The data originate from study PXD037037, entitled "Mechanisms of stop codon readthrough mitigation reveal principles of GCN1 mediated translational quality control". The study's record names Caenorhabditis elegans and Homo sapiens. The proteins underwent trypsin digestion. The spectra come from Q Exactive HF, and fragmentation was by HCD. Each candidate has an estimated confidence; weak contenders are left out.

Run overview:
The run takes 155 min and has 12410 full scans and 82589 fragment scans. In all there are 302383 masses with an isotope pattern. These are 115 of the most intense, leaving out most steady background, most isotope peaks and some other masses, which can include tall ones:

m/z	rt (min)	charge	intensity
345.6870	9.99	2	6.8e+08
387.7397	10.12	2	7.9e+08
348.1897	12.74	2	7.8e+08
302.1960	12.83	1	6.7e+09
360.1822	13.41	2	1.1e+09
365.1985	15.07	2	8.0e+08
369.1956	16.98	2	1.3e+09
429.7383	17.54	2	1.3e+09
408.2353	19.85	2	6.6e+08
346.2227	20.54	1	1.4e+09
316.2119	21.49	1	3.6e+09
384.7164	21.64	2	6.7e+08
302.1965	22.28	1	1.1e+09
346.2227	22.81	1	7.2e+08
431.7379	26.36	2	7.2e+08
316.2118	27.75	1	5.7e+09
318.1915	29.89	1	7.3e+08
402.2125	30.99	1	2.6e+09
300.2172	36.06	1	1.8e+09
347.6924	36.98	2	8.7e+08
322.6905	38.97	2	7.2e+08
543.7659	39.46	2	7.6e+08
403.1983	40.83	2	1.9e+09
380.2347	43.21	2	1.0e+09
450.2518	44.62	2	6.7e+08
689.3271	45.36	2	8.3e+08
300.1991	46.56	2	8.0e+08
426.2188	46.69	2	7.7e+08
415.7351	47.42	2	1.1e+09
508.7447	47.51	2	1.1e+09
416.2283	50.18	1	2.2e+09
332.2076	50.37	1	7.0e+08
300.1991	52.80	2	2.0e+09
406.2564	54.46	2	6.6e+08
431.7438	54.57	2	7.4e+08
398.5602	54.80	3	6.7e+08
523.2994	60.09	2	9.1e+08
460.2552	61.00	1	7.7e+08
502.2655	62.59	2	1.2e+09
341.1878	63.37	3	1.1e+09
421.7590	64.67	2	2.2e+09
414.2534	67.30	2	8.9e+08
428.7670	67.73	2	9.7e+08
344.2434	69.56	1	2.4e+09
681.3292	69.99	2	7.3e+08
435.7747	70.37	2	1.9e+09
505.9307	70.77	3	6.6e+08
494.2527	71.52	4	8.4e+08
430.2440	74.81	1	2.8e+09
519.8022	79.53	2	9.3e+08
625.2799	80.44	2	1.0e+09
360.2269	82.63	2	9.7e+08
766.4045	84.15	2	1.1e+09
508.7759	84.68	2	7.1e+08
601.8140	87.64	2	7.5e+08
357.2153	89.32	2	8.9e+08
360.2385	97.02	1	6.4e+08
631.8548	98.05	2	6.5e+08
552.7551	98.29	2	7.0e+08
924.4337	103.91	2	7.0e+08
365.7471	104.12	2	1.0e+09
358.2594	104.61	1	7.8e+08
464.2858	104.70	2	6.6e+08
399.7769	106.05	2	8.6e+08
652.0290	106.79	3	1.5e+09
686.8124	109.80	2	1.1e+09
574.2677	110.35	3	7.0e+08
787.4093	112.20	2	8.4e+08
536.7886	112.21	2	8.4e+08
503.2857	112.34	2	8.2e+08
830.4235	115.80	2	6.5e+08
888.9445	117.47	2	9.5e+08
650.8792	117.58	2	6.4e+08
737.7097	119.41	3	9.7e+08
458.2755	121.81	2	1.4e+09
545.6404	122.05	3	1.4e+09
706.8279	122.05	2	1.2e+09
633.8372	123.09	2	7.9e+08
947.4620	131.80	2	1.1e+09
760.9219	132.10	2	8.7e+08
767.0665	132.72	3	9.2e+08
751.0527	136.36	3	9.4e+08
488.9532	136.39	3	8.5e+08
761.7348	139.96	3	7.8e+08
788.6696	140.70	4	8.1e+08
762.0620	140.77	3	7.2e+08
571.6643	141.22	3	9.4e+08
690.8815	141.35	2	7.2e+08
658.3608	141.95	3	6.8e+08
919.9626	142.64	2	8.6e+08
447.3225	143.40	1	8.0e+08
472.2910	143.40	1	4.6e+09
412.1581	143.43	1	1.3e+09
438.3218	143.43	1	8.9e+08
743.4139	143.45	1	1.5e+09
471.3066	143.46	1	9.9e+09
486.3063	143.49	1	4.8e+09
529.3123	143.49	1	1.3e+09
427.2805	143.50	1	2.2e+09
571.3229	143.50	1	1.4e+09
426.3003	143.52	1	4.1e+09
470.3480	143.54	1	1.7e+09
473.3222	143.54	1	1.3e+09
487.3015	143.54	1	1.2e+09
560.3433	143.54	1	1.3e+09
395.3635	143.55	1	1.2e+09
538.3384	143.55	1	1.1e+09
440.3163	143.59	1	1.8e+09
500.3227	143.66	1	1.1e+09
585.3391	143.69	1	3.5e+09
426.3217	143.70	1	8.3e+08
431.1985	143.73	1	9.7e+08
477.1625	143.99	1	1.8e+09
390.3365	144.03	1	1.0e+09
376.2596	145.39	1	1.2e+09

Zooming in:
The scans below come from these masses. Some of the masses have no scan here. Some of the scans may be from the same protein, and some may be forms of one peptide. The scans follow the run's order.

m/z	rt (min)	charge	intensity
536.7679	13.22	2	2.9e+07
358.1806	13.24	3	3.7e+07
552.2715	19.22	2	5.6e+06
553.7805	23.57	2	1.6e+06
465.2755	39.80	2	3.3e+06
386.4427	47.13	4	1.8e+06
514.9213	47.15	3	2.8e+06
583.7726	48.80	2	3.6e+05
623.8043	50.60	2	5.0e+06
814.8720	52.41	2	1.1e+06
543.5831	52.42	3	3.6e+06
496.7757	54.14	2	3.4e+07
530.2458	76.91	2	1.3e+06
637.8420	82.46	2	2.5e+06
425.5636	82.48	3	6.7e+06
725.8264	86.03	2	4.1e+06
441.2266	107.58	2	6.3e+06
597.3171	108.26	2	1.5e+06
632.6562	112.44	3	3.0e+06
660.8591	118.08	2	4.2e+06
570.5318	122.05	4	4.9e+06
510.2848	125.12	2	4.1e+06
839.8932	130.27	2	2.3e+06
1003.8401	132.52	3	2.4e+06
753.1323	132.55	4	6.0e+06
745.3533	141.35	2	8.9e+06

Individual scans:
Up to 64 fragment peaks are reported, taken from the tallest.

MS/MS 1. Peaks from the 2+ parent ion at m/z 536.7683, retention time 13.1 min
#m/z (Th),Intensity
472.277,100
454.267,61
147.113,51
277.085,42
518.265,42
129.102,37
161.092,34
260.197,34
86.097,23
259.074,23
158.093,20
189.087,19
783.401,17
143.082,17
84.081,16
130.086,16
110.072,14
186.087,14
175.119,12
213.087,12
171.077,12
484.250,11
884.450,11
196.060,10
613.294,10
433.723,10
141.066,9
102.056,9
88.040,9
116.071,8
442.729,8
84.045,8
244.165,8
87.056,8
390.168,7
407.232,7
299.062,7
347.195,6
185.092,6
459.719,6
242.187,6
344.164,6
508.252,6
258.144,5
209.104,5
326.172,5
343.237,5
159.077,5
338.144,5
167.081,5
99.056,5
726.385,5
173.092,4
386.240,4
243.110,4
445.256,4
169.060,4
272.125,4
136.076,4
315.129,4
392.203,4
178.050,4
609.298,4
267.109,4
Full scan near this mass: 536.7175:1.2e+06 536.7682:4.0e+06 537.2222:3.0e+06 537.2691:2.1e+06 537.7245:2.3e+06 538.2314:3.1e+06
Sequence: TSTGIEHAEK - very strong
Assigned peaks: [(147.113, "y1"), (347.195, "y3"), (484.250, "y4"), (613.294, "y5"), (726.385, "y6"), (783.401, "y7"), (392.203, "y7^2+"), (884.450, "y8"), (442.729, "y8^2+"), (189.087, "b2"), (129.102, "y1-H2O"), (130.086, "y1-NH3"), (258.144, "y2-H2O"), (433.723, "y8-H2O^2+"), (171.077, "b2-H2O"), (272.125, "b3-H2O"), (161.092, "a2"), (338.144, "internal EHA"), (84.045, "E-H2O immonium"), (84.081, "K-NH3 immonium"), (86.097, "L/I immonium"), (102.056, "E immonium"), (110.072, "H immonium")]

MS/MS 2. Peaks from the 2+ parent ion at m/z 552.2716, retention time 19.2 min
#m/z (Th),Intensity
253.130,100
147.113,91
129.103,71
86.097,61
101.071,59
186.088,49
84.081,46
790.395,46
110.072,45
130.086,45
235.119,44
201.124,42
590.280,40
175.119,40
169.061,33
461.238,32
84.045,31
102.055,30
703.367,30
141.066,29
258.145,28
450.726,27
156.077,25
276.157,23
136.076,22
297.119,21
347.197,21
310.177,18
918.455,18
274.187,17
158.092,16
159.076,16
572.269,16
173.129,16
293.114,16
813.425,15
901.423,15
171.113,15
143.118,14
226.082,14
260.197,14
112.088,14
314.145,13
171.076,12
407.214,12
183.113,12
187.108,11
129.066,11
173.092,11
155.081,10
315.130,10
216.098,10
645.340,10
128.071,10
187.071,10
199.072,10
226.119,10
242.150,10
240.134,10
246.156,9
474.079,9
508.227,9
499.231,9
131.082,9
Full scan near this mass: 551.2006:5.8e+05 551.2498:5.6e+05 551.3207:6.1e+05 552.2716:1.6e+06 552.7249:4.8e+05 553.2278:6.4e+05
Sequence: ANQSLENAEK - very strong
Assigned peaks: [(147.113, "y1"), (276.157, "y2"), (347.197, "y3"), (461.238, "y4"), (590.280, "y5"), (703.367, "y6"), (790.395, "y7"), (918.455, "y8"), (186.088, "b2"), (314.145, "b3"), (129.103, "y1-H2O"), (130.086, "y1-NH3"), (258.145, "y2-H2O"), (572.269, "y5-H2O"), (901.423, "y8-NH3"), (450.726, "y8-H2O^2+"), (169.061, "b2-NH3"), (297.119, "b3-NH3"), (158.092, "a2"), (315.130, "internal ENA"), (84.045, "E-H2O immonium"), (84.081, "K-NH3 immonium"), (86.097, "L/I immonium"), (101.071, "Q immonium"), (102.055, "E immonium")]

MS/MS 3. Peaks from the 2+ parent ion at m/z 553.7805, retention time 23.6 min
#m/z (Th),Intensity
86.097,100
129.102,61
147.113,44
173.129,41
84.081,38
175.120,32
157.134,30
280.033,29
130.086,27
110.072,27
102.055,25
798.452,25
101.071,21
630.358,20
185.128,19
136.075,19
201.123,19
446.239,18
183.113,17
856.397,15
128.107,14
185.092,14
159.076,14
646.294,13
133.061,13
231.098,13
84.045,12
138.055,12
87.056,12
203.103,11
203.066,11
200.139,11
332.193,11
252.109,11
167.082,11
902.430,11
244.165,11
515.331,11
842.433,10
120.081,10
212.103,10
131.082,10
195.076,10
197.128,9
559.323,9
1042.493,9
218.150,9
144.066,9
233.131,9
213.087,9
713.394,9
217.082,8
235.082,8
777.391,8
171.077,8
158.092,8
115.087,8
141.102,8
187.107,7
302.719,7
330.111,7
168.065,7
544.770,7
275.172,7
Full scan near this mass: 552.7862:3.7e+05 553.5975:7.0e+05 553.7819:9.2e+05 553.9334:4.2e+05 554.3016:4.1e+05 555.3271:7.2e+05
Sequence: VTEM(+15.99)AINGQK - very strong
Assigned peaks: [(147.113, "y1"), (275.172, "y2"), (332.193, "y3"), (446.239, "y4"), (559.323, "y5"), (630.358, "y6"), (777.391, "y7"), (201.123, "b2"), (129.102, "y1-H2O"), (130.086, "y1-NH3"), (713.394, "y7-CH4SO"), (842.433, "y8-CH4SO"), (183.113, "b2-H2O"), (173.129, "a2"), (544.770, "prec-H2O^2+"), (84.045, "E-H2O immonium"), (84.081, "K-NH3 immonium"), (86.097, "L/I immonium"), (87.056, "N immonium"), (101.071, "Q immonium"), (102.055, "E immonium")]

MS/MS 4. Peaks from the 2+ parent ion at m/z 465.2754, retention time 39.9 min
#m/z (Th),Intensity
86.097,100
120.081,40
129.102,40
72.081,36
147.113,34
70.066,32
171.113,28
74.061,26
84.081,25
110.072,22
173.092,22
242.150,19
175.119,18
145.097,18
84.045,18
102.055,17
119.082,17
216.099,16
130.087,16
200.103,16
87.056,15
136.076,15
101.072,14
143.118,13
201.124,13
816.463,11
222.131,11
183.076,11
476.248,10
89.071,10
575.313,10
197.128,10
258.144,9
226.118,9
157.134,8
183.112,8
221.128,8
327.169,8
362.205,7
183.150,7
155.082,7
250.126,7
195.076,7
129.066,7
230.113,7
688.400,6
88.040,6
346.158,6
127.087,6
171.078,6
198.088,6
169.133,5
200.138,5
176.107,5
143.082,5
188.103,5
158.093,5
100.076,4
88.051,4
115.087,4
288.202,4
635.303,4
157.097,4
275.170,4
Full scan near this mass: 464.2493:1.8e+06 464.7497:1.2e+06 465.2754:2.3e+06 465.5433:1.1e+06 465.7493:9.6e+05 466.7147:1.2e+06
Sequence: LGALVNSQK - very strong
Assigned peaks: [(147.113, "y1"), (275.170, "y2"), (362.205, "y3"), (476.248, "y4"), (575.313, "y5"), (688.400, "y6"), (816.463, "y8"), (171.113, "b2"), (242.150, "b3"), (129.102, "y1-H2O"), (130.087, "y1-NH3"), (258.144, "y2-NH3"), (230.113, "y4-NH3^2+"), (143.118, "a2"), (72.081, "V immonium"), (84.045, "Q-NH3 immonium"), (84.081, "K-NH3 immonium"), (86.097, "L/I immonium"), (87.056, "N immonium"), (101.072, "Q immonium")]

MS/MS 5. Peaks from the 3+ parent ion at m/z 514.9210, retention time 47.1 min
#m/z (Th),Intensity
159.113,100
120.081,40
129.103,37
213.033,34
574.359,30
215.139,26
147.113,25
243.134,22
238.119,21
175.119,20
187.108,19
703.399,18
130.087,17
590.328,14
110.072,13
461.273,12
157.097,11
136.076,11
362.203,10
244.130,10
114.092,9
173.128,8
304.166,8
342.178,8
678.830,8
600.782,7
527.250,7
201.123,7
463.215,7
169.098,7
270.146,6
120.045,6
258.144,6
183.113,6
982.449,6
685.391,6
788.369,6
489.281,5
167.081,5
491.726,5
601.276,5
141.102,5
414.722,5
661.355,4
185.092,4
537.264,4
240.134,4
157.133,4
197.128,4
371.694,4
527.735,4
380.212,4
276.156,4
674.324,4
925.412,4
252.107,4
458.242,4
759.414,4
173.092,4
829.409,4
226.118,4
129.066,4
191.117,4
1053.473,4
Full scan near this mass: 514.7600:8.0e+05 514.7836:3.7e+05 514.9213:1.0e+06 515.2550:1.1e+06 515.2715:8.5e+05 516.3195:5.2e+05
Sequence: SVGVFAGHNHNFEK - very strong
Assigned peaks: [(147.113, "y1"), (276.156, "y2"), (537.264, "y4"), (674.324, "y5"), (788.369, "y6"), (925.412, "y7"), (463.215, "y7^2+"), (982.449, "y8"), (491.726, "y8^2+"), (1053.473, "y9"), (527.250, "y9^2+"), (600.782, "y10^2+"), (678.830, "y12^2+"), (187.108, "b2"), (244.130, "b3"), (129.103, "y1-H2O"), (130.087, "y1-NH3"), (258.144, "y2-H2O"), (169.098, "b2-H2O"), (226.118, "b3-H2O"), (159.113, "a2"), (129.066, "internal AG"), (157.097, "internal VG"), (252.107, "internal HN"), (304.166, "internal GVF"), (110.072, "H immonium"), (120.081, "F immonium")]

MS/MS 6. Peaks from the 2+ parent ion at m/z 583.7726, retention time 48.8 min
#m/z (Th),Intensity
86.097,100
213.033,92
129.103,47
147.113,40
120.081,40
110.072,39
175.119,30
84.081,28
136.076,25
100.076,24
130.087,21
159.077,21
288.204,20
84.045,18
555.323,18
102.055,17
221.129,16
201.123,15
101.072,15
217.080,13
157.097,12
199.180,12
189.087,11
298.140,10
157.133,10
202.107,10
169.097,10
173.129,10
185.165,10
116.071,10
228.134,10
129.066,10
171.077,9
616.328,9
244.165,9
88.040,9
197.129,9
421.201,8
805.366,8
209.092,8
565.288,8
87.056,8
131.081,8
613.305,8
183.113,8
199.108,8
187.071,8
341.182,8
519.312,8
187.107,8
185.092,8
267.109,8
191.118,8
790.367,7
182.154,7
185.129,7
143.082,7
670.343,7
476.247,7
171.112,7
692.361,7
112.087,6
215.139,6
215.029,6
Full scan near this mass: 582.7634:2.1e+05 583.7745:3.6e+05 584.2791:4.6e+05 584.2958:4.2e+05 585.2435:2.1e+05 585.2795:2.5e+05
Sequence: M(+15.99)TLDDVETAR - strong
Assigned peaks: [(175.119, "y1"), (476.247, "y4"), (805.366, "y7"), (185.092, "b2-CH4SO"), (84.045, "E-H2O immonium"), (86.097, "L/I immonium"), (88.040, "D immonium"), (102.055, "E immonium"), (112.087, "R-NH3 immonium")]

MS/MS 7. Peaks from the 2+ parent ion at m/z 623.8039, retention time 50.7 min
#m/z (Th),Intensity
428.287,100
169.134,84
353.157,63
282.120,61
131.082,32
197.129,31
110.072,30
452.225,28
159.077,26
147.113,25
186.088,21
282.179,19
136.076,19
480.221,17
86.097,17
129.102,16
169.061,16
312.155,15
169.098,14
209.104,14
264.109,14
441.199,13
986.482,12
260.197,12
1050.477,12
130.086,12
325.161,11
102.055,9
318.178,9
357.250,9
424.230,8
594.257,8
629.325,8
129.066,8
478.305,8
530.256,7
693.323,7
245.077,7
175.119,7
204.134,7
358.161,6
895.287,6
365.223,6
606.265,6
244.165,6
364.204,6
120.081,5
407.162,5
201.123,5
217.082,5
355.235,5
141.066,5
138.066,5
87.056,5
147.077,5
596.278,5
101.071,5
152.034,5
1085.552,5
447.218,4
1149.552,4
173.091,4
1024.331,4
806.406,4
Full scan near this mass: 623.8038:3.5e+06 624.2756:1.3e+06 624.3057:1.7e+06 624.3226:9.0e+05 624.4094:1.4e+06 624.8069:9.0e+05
Sequence: PVDEIVM(+15.99)ENGK - very strong
Assigned peaks: [(147.113, "y1"), (204.134, "y2"), (318.178, "y3"), (447.218, "y4"), (594.257, "y5"), (693.323, "y6"), (806.406, "y7"), (1050.477, "y9"), (1149.552, "y10"), (197.129, "b2"), (312.155, "b3"), (441.199, "b4"), (129.102, "y1-H2O"), (130.086, "y1-NH3"), (530.256, "y5-CH4SO"), (629.325, "y6-CH4SO"), (986.482, "y9-CH4SO"), (1085.552, "y10-CH4SO"), (169.134, "a2"), (358.161, "internal DEI"), (86.097, "L/I immonium"), (87.056, "N immonium"), (102.055, "E immonium")]

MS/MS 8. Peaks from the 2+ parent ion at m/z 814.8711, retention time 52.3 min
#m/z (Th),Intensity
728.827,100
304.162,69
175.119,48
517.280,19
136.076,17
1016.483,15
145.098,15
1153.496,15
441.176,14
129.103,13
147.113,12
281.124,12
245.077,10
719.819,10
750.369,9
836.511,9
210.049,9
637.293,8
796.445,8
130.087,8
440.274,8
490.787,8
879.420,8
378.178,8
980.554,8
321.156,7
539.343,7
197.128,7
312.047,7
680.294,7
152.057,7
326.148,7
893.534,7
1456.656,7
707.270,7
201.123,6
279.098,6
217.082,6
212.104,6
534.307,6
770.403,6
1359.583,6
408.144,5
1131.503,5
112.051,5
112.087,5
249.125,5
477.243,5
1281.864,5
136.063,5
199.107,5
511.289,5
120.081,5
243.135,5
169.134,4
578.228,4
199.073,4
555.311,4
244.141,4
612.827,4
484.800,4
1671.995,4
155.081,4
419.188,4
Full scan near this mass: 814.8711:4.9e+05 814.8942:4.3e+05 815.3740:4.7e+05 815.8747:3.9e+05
Sequence: TAPGGNDHEIFADER - very strong
Assigned peaks: [(175.119, "y1"), (304.162, "y2"), (419.188, "y3"), (637.293, "y5"), (750.369, "y6"), (879.420, "y7"), (1016.483, "y8"), (1131.503, "y9"), (1359.583, "y12"), (680.294, "y12^2+"), (1456.656, "y13"), (728.827, "y13^2+"), (719.819, "y13-H2O^2+"), (155.081, "b2-H2O"), (145.098, "a2"), (212.104, "internal PGG"), (217.082, "internal DE-CO"), (243.135, "internal EI"), (245.077, "internal DE"), (326.148, "internal PGGN"), (441.176, "internal PGGND"), (578.228, "internal PGGNDH"), (112.087, "R-NH3 immonium"), (120.081, "F immonium")]

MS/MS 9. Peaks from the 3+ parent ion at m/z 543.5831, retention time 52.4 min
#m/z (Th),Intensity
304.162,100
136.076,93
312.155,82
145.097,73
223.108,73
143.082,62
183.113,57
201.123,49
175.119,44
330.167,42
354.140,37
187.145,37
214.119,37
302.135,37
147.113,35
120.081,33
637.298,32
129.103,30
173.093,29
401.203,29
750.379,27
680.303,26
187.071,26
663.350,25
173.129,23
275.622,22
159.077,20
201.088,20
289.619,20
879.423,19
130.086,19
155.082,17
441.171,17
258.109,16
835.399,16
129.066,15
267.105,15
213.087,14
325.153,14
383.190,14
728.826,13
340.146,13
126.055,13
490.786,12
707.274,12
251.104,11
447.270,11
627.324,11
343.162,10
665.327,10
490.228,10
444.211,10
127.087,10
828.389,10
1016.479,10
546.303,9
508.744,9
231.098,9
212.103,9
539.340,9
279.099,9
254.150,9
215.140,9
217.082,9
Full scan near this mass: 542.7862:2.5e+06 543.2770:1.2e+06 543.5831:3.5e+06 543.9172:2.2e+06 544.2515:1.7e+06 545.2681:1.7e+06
Same neutral mass as scan 8, at another charge and at about the same time. Recurring here: scan 8's y1, y2, y5, y6, y7, y8, y12^2+ and y13^2+.
Sequence: TAPGGNDHEIFADER - very strong
Assigned peaks: [(175.119, "y1"), (304.162, "y2"), (490.228, "y4"), (637.298, "y5"), (750.379, "y6"), (879.423, "y7"), (1016.479, "y8"), (508.744, "y8^2+"), (680.303, "y12^2+"), (728.826, "y13^2+"), (173.093, "b2"), (155.082, "b2-H2O"), (145.097, "a2"), (212.103, "internal PGG"), (441.171, "internal PGGND"), (120.081, "F immonium")]

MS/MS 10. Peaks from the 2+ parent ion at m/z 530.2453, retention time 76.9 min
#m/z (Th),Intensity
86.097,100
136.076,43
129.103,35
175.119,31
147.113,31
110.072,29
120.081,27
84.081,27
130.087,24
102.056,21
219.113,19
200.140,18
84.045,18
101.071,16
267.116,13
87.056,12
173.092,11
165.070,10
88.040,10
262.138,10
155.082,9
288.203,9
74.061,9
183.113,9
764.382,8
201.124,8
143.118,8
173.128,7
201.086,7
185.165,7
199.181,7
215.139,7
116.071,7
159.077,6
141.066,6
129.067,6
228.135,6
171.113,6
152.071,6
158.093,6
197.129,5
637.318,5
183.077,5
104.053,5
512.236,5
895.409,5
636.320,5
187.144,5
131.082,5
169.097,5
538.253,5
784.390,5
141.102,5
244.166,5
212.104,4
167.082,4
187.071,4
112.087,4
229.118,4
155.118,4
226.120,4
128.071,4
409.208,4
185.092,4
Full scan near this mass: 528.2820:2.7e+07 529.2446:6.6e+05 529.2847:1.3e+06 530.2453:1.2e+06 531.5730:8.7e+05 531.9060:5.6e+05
Sequence: M(+15.99)QFVEFDK - very strong
Assigned peaks: [(147.113, "y1"), (262.138, "y2"), (409.208, "y3"), (538.253, "y4"), (637.318, "y5"), (784.390, "y6"), (129.103, "y1-H2O"), (130.087, "y1-NH3"), (895.409, "y7-NH3"), (212.104, "b2-CH4SO"), (84.045, "E-H2O immonium"), (84.081, "K-NH3 immonium"), (88.040, "D immonium"), (101.071, "Q immonium"), (102.056, "E immonium"), (104.053, "M immonium"), (120.081, "F immonium")]

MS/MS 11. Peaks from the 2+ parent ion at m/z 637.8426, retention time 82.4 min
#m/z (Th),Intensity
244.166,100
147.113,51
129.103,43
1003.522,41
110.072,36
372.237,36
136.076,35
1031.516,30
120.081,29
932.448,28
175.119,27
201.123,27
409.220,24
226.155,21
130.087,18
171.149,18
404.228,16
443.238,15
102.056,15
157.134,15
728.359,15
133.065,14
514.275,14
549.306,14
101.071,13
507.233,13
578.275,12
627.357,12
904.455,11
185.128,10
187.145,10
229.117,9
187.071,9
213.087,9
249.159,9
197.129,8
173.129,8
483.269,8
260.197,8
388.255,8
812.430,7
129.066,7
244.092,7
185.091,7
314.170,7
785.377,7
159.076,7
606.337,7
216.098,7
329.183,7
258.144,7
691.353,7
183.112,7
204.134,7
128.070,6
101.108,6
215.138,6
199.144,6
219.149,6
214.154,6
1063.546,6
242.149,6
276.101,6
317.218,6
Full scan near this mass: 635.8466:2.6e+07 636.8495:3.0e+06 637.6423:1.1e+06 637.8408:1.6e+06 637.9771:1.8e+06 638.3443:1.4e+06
Sequence: EVDRIDGFVPK - very strong
Assigned peaks: [(147.113, "y1"), (244.166, "y2"), (229.117, "b2"), (728.359, "b6"), (785.377, "b7"), (932.448, "b8"), (1031.516, "b9"), (129.103, "y1-H2O"), (130.087, "y1-NH3"), (226.155, "y2-H2O"), (102.056, "a1"), (201.123, "a2"), (904.455, "a8"), (1003.522, "a9"), (101.108, "K immonium"), (120.081, "F immonium")]

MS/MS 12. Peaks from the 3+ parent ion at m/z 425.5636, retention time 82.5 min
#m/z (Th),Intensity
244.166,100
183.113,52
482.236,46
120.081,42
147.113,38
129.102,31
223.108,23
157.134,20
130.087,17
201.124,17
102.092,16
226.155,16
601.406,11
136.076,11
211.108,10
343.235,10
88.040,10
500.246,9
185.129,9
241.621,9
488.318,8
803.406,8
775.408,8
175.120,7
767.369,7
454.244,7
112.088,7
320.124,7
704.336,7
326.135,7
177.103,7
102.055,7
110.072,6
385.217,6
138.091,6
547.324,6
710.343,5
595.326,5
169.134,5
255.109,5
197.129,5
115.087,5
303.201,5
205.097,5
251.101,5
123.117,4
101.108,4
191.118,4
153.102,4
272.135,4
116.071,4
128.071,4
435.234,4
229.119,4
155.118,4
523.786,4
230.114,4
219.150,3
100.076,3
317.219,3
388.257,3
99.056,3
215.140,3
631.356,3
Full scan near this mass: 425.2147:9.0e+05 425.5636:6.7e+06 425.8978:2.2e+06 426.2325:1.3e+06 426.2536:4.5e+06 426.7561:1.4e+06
The same neutral mass as scan 11, at another charge and at about the same time. Recurring here: that scan's b2, y1 and y2.
Sequence: EVDRIDGFVPK - very strong
Assigned peaks: [(147.113, "y1"), (244.166, "y2"), (343.235, "y3"), (547.324, "y5"), (523.786, "y9^2+"), (229.119, "b2"), (500.246, "b4"), (129.102, "y1-H2O"), (130.087, "y1-NH3"), (226.155, "y2-H2O"), (211.108, "b2-H2O"), (326.135, "b3-H2O"), (482.236, "b4-H2O"), (241.621, "b4-H2O^2+"), (595.326, "b5-H2O"), (710.343, "b6-H2O"), (767.369, "b7-H2O"), (102.055, "a1"), (201.124, "a2"), (169.134, "internal VP-CO"), (177.103, "internal GF-CO"), (197.129, "internal VP"), (205.097, "internal GF"), (272.135, "internal DR"), (320.124, "internal DGF"), (385.217, "internal DRI"), (88.040, "D immonium"), (101.108, "K immonium"), (112.088, "R-NH3 immonium"), (120.081, "F immonium")]

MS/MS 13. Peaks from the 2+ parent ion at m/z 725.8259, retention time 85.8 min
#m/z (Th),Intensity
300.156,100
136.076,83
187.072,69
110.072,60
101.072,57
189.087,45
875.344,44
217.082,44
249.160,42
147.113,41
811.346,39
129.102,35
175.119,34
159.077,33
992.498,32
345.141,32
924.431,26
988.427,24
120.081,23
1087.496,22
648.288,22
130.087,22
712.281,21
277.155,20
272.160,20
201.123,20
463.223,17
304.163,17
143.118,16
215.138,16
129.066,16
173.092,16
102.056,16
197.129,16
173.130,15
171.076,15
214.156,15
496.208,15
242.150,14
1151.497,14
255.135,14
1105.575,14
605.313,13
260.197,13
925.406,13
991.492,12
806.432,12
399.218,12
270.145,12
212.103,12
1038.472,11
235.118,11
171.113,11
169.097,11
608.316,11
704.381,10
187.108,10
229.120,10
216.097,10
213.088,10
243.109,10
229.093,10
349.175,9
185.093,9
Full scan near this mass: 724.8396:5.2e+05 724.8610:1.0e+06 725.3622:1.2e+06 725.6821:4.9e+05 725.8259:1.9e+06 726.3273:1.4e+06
Sequence: DALYIYSEM(+15.99)SDK - very strong
Assigned peaks: [(147.113, "y1"), (349.175, "y3"), (496.208, "y4"), (712.281, "y6"), (875.344, "y7"), (988.427, "y8"), (1151.497, "y9"), (187.072, "b2"), (300.156, "b3"), (463.223, "b4"), (129.102, "y1-H2O"), (130.087, "y1-NH3"), (648.288, "y6-CH4SO"), (811.346, "y7-CH4SO"), (924.431, "y8-CH4SO"), (1087.496, "y9-CH4SO"), (159.077, "a2"), (272.160, "a3"), (102.056, "E immonium"), (136.076, "Y immonium")]

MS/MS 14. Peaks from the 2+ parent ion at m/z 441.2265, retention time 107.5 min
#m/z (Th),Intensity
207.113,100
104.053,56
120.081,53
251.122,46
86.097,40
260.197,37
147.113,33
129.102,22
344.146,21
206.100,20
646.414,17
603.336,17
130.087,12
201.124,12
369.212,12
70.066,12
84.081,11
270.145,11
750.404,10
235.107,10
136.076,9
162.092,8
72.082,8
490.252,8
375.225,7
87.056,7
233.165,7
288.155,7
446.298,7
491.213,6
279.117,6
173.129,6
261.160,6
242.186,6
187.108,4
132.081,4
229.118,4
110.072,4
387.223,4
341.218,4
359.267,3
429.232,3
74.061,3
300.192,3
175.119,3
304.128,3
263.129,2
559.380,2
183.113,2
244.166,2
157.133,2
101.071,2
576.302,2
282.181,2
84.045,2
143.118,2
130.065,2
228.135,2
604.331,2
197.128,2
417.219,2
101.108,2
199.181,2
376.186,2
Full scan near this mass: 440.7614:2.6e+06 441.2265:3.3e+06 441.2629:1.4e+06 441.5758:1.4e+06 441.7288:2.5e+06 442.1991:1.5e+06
Sequence: MFLDDLK - very strong
Assigned peaks: [(147.113, "y1"), (260.197, "y2"), (375.225, "y3"), (490.252, "y4"), (603.336, "y5"), (750.404, "y6"), (279.117, "b2"), (129.102, "y1-H2O"), (130.087, "y1-NH3"), (242.186, "y2-H2O"), (251.122, "a2"), (201.124, "internal LD-CO"), (229.118, "internal LD"), (233.165, "internal FL-CO"), (261.160, "internal FL"), (344.146, "internal LDD"), (376.186, "internal FLD"), (491.213, "internal FLDD"), (84.081, "K-NH3 immonium"), (86.097, "L/I immonium"), (101.108, "K immonium"), (104.053, "M immonium"), (120.081, "F immonium")]
Probable co-eluting peptide: SFSISVLK (2+), giving b2 235.107, y3 359.267, y4 446.298, y5 559.380, y6 646.414

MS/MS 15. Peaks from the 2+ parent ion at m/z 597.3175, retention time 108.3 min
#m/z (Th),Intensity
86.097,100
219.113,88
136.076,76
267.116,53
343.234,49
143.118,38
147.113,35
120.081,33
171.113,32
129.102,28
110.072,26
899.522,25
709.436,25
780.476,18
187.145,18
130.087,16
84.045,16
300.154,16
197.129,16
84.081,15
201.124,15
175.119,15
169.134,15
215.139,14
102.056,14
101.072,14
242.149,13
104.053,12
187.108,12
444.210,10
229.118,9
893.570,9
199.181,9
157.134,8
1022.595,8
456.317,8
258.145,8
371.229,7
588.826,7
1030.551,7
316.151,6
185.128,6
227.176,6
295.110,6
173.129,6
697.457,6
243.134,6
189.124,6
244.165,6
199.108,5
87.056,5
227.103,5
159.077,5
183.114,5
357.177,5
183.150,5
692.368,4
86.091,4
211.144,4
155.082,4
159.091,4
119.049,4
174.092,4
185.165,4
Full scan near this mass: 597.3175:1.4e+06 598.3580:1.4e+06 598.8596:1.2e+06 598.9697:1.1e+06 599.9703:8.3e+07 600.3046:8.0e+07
Sequence: YMSDIQLPVK - very strong
Assigned peaks: [(147.113, "y1"), (343.234, "y3"), (456.317, "y4"), (697.457, "y6"), (899.522, "y8"), (1030.551, "y9"), (295.110, "b2"), (129.102, "y1-H2O"), (130.087, "y1-NH3"), (267.116, "a2"), (316.151, "internal SDI"), (357.177, "internal DIQ"), (444.210, "internal SDIQ"), (84.045, "Q-NH3 immonium"), (84.081, "K-NH3 immonium"), (86.097, "L/I immonium"), (101.072, "Q immonium"), (104.053, "M immonium"), (136.076, "Y immonium")]

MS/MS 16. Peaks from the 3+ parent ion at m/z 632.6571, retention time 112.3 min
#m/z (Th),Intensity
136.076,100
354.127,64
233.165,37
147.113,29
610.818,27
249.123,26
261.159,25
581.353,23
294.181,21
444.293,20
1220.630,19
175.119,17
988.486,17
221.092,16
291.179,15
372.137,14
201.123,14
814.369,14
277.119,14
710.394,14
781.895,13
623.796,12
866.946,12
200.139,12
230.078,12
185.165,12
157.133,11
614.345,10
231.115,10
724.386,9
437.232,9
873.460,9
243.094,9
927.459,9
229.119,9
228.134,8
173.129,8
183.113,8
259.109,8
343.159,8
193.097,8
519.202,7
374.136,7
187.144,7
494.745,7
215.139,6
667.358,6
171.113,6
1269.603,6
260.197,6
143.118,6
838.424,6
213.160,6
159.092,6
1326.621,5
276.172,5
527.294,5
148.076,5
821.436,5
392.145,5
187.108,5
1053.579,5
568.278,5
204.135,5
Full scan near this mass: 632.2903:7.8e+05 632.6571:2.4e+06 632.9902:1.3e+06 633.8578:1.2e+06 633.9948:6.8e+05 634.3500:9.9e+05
Sequence: YGLDNLPSNRTEEIFK - very strong
Assigned peaks: [(147.113, "y1"), (294.181, "y2"), (204.135, "y3^2+"), (1220.630, "y10"), (610.818, "y10^2+"), (667.358, "y11^2+"), (724.386, "y12^2+"), (781.895, "y13^2+"), (866.946, "y15^2+"), (221.092, "b2"), (276.172, "y2-H2O"), (193.097, "a2"), (343.159, "internal LDN"), (136.076, "Y immonium")]

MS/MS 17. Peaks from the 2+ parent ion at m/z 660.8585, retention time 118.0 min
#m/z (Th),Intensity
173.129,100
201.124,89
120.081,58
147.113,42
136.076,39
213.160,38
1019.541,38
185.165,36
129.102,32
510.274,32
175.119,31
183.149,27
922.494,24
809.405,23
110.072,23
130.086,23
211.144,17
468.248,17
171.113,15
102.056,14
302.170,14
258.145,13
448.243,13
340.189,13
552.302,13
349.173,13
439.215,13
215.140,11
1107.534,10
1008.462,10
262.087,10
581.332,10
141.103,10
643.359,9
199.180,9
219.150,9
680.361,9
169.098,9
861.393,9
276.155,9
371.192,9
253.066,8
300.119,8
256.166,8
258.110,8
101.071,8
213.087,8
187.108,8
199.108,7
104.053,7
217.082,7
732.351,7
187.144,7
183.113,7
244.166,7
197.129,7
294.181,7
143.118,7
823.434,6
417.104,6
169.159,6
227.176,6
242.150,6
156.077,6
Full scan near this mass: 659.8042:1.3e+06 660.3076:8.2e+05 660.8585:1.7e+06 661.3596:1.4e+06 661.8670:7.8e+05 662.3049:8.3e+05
Sequence: SLTPLEQLYEK - very strong
Assigned peaks: [(147.113, "y1"), (276.155, "y2"), (439.215, "y3"), (552.302, "y4"), (680.361, "y5"), (809.405, "y6"), (922.494, "y7"), (1019.541, "y8"), (510.274, "y8^2+"), (201.124, "b2"), (302.170, "b3"), (129.102, "y1-H2O"), (130.086, "y1-NH3"), (258.145, "y2-H2O"), (183.113, "b2-H2O"), (173.129, "a2"), (171.113, "internal TP-CO"), (183.149, "internal PL-CO"), (187.144, "internal LT-CO"), (197.129, "internal LT-H2O"), (199.108, "internal TP"), (211.144, "internal PL"), (215.140, "internal LT"), (242.150, "internal QL"), (258.110, "internal EQ"), (340.189, "internal PLE"), (371.192, "internal LEQ"), (468.248, "internal PLEQ"), (581.332, "internal PLEQL"), (101.071, "Q immonium"), (102.056, "E immonium"), (136.076, "Y immonium")]

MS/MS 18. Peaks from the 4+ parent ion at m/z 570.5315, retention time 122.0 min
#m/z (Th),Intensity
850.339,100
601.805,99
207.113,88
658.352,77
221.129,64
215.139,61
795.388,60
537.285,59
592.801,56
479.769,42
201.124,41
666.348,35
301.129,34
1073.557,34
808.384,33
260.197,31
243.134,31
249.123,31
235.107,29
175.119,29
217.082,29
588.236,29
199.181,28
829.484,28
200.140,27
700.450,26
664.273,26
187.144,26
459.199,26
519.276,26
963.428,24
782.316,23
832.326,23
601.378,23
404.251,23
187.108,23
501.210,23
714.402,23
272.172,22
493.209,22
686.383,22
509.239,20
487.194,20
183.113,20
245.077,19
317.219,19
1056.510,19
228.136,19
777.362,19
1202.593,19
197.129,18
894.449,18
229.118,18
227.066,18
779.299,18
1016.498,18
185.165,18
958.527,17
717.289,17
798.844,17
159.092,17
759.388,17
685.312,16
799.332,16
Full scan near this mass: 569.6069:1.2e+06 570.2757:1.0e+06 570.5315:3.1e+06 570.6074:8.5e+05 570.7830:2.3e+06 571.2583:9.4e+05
Sequence: ADYHTFDILEDEEVRQGLK at M+1 - very strong
Assigned peaks: [(260.197, "y2"), (317.219, "y3"), (601.378, "y5"), (700.450, "y6"), (829.484, "y7"), (958.527, "y8"), (479.769, "y8^2+"), (1073.557, "y9"), (537.285, "y9^2+"), (1202.593, "y10"), (601.805, "y10^2+"), (658.352, "y11^2+"), (487.194, "b4"), (588.236, "b5"), (850.339, "b7"), (963.428, "b8"), (592.801, "y10-H2O^2+"), (717.289, "b6-H2O"), (832.326, "b7-H2O"), (459.199, "a4"), (501.210, "internal HTFD")]

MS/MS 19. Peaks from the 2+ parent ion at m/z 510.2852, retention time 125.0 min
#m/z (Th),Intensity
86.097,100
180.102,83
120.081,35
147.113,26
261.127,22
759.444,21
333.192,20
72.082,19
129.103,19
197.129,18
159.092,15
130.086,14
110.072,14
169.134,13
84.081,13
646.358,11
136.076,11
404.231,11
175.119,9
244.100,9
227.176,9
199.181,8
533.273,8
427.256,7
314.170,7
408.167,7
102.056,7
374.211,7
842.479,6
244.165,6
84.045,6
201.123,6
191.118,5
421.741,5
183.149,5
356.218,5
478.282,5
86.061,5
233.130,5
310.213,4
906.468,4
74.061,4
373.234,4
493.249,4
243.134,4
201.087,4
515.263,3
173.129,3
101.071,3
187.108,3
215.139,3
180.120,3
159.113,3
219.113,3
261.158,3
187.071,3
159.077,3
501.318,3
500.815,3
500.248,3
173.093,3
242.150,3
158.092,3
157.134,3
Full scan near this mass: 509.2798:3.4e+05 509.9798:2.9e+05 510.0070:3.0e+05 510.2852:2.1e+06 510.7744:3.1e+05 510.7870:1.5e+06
Sequence: LM(+15.99)LLEAWK - very strong
Assigned peaks: [(147.113, "y1"), (333.192, "y2"), (404.231, "y3"), (533.273, "y4"), (646.358, "y5"), (759.444, "y6"), (906.468, "y7"), (261.127, "b2"), (374.211, "b3"), (129.103, "y1-H2O"), (130.086, "y1-NH3"), (515.263, "y4-H2O"), (842.479, "y7-CH4SO"), (197.129, "b2-CH4SO"), (310.213, "b3-CH4SO"), (233.130, "a2"), (478.282, "prec-CH4SO^2+"), (314.170, "internal LEA"), (356.218, "internal LLE"), (427.256, "internal LLEA"), (500.248, "internal LEAW"), (84.045, "E-H2O immonium"), (84.081, "K-NH3 immonium"), (86.097, "L/I immonium"), (102.056, "E immonium"), (159.092, "W immonium")]

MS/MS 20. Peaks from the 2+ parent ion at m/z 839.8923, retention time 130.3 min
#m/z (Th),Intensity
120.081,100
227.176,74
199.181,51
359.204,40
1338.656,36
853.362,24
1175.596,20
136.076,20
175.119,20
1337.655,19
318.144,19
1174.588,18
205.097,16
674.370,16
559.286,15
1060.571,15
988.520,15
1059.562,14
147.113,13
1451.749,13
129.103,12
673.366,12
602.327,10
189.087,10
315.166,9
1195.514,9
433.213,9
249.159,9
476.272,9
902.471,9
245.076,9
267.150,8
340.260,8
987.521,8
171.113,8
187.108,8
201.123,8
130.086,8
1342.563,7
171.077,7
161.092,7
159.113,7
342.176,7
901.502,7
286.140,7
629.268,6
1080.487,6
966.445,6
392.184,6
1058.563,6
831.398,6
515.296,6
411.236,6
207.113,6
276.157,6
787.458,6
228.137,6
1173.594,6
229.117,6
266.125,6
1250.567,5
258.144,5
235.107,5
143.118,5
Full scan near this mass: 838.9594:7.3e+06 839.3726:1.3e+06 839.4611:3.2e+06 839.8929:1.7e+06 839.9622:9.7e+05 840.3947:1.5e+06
Sequence: FGLDENTADFTGHALA - moderate
Assigned peaks: [(411.236, "y4"), (831.398, "y8"), (205.097, "b2"), (433.213, "b4"), (120.081, "F immonium")]

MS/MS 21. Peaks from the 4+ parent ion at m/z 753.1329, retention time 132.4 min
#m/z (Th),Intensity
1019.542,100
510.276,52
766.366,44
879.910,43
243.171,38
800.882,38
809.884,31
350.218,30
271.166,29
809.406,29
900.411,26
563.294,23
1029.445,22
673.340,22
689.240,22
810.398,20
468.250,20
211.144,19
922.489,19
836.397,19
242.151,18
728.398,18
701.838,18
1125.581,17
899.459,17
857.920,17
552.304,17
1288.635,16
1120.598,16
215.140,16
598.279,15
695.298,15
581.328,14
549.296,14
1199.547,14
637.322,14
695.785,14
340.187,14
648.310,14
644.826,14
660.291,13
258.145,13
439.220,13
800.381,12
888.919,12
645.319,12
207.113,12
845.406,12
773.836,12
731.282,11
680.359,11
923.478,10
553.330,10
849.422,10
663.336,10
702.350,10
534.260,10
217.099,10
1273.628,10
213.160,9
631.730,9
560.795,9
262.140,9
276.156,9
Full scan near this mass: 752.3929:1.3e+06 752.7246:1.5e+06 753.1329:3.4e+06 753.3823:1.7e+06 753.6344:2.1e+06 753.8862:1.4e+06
Against scan 17, the neutral mass is about 1688.80 Da heavier. The peaks in common include that scan's y2, y3, y4, y5, y6, y7, y8 and y8^2+.
Sequence: VLHIDRNNYYGGESASLTPLEQLYEK - very strong
Assigned peaks: [(276.156, "y2"), (439.220, "y3"), (552.304, "y4"), (680.359, "y5"), (809.406, "y6"), (922.489, "y7"), (1019.542, "y8"), (510.276, "y8^2+"), (1120.598, "y9"), (560.795, "y9^2+"), (213.160, "b2"), (350.218, "b3"), (1125.581, "b9"), (563.294, "b9^2+"), (1288.635, "b10"), (644.826, "b10^2+"), (673.340, "b11^2+"), (701.838, "b12^2+"), (766.366, "b13^2+"), (809.884, "b14^2+"), (845.406, "b15^2+"), (888.919, "b16^2+"), (258.145, "y2-H2O"), (663.336, "y5-NH3"), (800.882, "b14-H2O^2+"), (836.397, "b15-H2O^2+"), (879.910, "b16-H2O^2+"), (211.144, "internal PL"), (215.140, "internal LT"), (242.151, "internal QL"), (340.187, "internal PLE"), (581.328, "internal PLEQL")]

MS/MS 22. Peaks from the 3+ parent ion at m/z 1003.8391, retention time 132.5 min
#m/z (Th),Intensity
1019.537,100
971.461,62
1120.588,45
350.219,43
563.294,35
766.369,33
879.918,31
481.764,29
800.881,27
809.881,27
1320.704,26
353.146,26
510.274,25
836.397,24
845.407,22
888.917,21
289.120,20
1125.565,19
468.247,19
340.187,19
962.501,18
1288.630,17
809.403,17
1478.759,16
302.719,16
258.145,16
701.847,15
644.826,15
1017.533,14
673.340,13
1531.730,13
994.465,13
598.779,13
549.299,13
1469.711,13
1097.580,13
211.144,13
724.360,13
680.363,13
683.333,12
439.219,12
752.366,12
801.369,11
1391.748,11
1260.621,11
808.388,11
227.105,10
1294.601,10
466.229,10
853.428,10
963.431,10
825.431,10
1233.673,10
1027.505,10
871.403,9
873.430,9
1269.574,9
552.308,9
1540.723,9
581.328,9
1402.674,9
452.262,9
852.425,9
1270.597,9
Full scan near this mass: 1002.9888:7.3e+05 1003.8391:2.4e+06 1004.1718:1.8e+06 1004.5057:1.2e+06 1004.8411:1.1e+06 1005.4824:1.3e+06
The same neutral mass as scan 21, in a different charge state and at about the same time. Shared peaks include that scan's b16^2+, y3, y4, y5, y6, y8, y8^2+ and y9.
Sequence: VLHIDRNNYYGGESASLTPLEQLYEK - very strong
Assigned peaks: [(439.219, "y3"), (552.308, "y4"), (680.363, "y5"), (809.403, "y6"), (1019.537, "y8"), (510.274, "y8^2+"), (1120.588, "y9"), (1233.673, "y10"), (1320.704, "y11"), (1391.748, "y12"), (1478.759, "y13"), (350.219, "b3"), (962.501, "b8"), (481.764, "b8^2+"), (1125.565, "b9"), (563.294, "b9^2+"), (1288.630, "b10"), (644.826, "b10^2+"), (673.340, "b11^2+"), (1402.674, "b12"), (701.847, "b12^2+"), (1531.730, "b13"), (766.369, "b13^2+"), (809.881, "b14^2+"), (845.407, "b15^2+"), (888.917, "b16^2+"), (258.145, "y2-H2O"), (852.425, "y16-H2O^2+"), (800.881, "b14-H2O^2+"), (801.369, "b14-NH3^2+"), (836.397, "b15-H2O^2+"), (879.918, "b16-H2O^2+"), (1097.580, "a9"), (211.144, "internal PL"), (340.187, "internal PLE"), (468.247, "internal PLEQ"), (581.328, "internal PLEQL")]

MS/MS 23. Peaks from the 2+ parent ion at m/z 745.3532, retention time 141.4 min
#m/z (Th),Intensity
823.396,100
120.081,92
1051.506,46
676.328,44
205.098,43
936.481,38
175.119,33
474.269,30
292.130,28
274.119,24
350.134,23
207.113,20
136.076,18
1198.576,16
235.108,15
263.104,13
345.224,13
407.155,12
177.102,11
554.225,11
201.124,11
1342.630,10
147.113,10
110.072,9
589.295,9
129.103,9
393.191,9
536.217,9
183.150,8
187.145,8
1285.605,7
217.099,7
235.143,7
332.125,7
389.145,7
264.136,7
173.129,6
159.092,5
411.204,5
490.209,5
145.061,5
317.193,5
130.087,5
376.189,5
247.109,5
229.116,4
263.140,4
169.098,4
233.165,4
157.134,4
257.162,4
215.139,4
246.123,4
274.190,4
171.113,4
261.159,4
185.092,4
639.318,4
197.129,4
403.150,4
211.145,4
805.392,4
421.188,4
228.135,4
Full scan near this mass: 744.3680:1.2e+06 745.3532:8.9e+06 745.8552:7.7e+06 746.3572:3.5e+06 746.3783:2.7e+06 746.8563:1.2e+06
Sequence: FGSFDIFSDEAVR - very strong
Assigned peaks: [(175.119, "y1"), (274.190, "y2"), (345.224, "y3"), (474.269, "y4"), (589.295, "y5"), (676.328, "y6"), (823.396, "y7"), (936.481, "y8"), (1051.506, "y9"), (1198.576, "y10"), (1285.605, "y11"), (1342.630, "y12"), (205.098, "b2"), (292.130, "b3"), (554.225, "b5"), (257.162, "y2-NH3"), (805.392, "y7-H2O"), (274.119, "b3-H2O"), (421.188, "b4-H2O"), (536.217, "b5-H2O"), (177.102, "a2"), (264.136, "a3"), (145.061, "internal GS"), (171.113, "internal AV"), (207.113, "internal SF-CO"), (217.099, "internal SF-H2O"), (233.165, "internal IF-CO"), (235.108, "internal SF"), (261.159, "internal IF"), (263.104, "internal FD"), (332.125, "internal SFD-H2O"), (350.134, "internal SFD"), (376.189, "internal FDI"), (403.150, "internal SDEA"), (407.155, "internal GSFD"), (120.081, "F immonium")]

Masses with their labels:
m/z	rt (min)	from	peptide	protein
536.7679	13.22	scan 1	TSTGIEHAEK	nduv-3
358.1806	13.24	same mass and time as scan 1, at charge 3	TSTGIEHAEK	nduv-3
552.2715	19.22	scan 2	ANQSLENAEK	syf-3
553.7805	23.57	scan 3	VTEM(+15.99)AINGQK	sptl-1
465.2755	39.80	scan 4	LGALVNSQK	glrx-3
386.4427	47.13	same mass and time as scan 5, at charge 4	SVGVFAGHNHNFEK	snrp-40.1
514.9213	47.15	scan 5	SVGVFAGHNHNFEK	snrp-40.1
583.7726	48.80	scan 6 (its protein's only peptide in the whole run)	M(+15.99)TLDDVETAR	DUF5683 domain-containing protein (Q95QB7) (rests on one peptide)
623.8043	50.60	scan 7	PVDEIVM(+15.99)ENGK	gdi-1
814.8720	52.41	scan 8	TAPGGNDHEIFADER	F52B11.2
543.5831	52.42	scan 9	TAPGGNDHEIFADER	F52B11.2
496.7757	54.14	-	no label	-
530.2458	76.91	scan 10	M(+15.99)QFVEFDK	F52B11.2
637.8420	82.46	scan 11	EVDRIDGFVPK	glrx-3
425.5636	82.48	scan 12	EVDRIDGFVPK	glrx-3
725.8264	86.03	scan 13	DALYIYSEM(+15.99)SDK	cope-1
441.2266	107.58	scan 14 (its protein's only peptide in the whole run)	MFLDDLK	clc-15 (rests on one peptide)
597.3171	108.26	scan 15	YMSDIQLPVK	F52B11.2
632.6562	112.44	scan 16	YGLDNLPSNRTEEIFK	syf-3
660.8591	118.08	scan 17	SLTPLEQLYEK	gdi-1
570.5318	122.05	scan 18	ADYHTFDILEDEEVRQGLK at M+1	glrx-3
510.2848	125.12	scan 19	LM(+15.99)LLEAWK	syf-3
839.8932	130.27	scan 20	FGLDENTADFTGHALA (uncertain)	gdi-1, if the peptide is right
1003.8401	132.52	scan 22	VLHIDRNNYYGGESASLTPLEQLYEK	gdi-1
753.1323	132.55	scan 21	VLHIDRNNYYGGESASLTPLEQLYEK	gdi-1
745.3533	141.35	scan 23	FGSFDIFSDEAVR	glrx-3

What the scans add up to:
- Scans 2, 16 and 19: 3 peptides of Pre-mRNA-splicing factor Syf1/CRNKL1-like C-terminal HAT-repeats domain-containing protein (syf-3, A9D4S6). These scans cover residues 283-298, 584-593 and 597-604 of its 747 residues.
- Scans 4, 11, 12, 18 and 23: 4 peptides of Glutaredoxin 3 (glrx-3, H2KZJ5). These scans cover residues 85-95, 139-147, 178-190 and 284-302 of its 345 residues.
- Scans 7, 17, 21 and 22: 3 peptides of Rab GDP dissociation inhibitor (gdi-1, Q2V4S2). These scans cover residues 30-55 and 255-265 of its 459 residues. Scan 20 may belong here too.
- Scans 8, 9, 10 and 15: 3 peptides of Probable phosphomannomutase (F52B11.2, Q9XUE6). These scans cover residues 112-121, 148-155 and 216-230 of its 254 residues.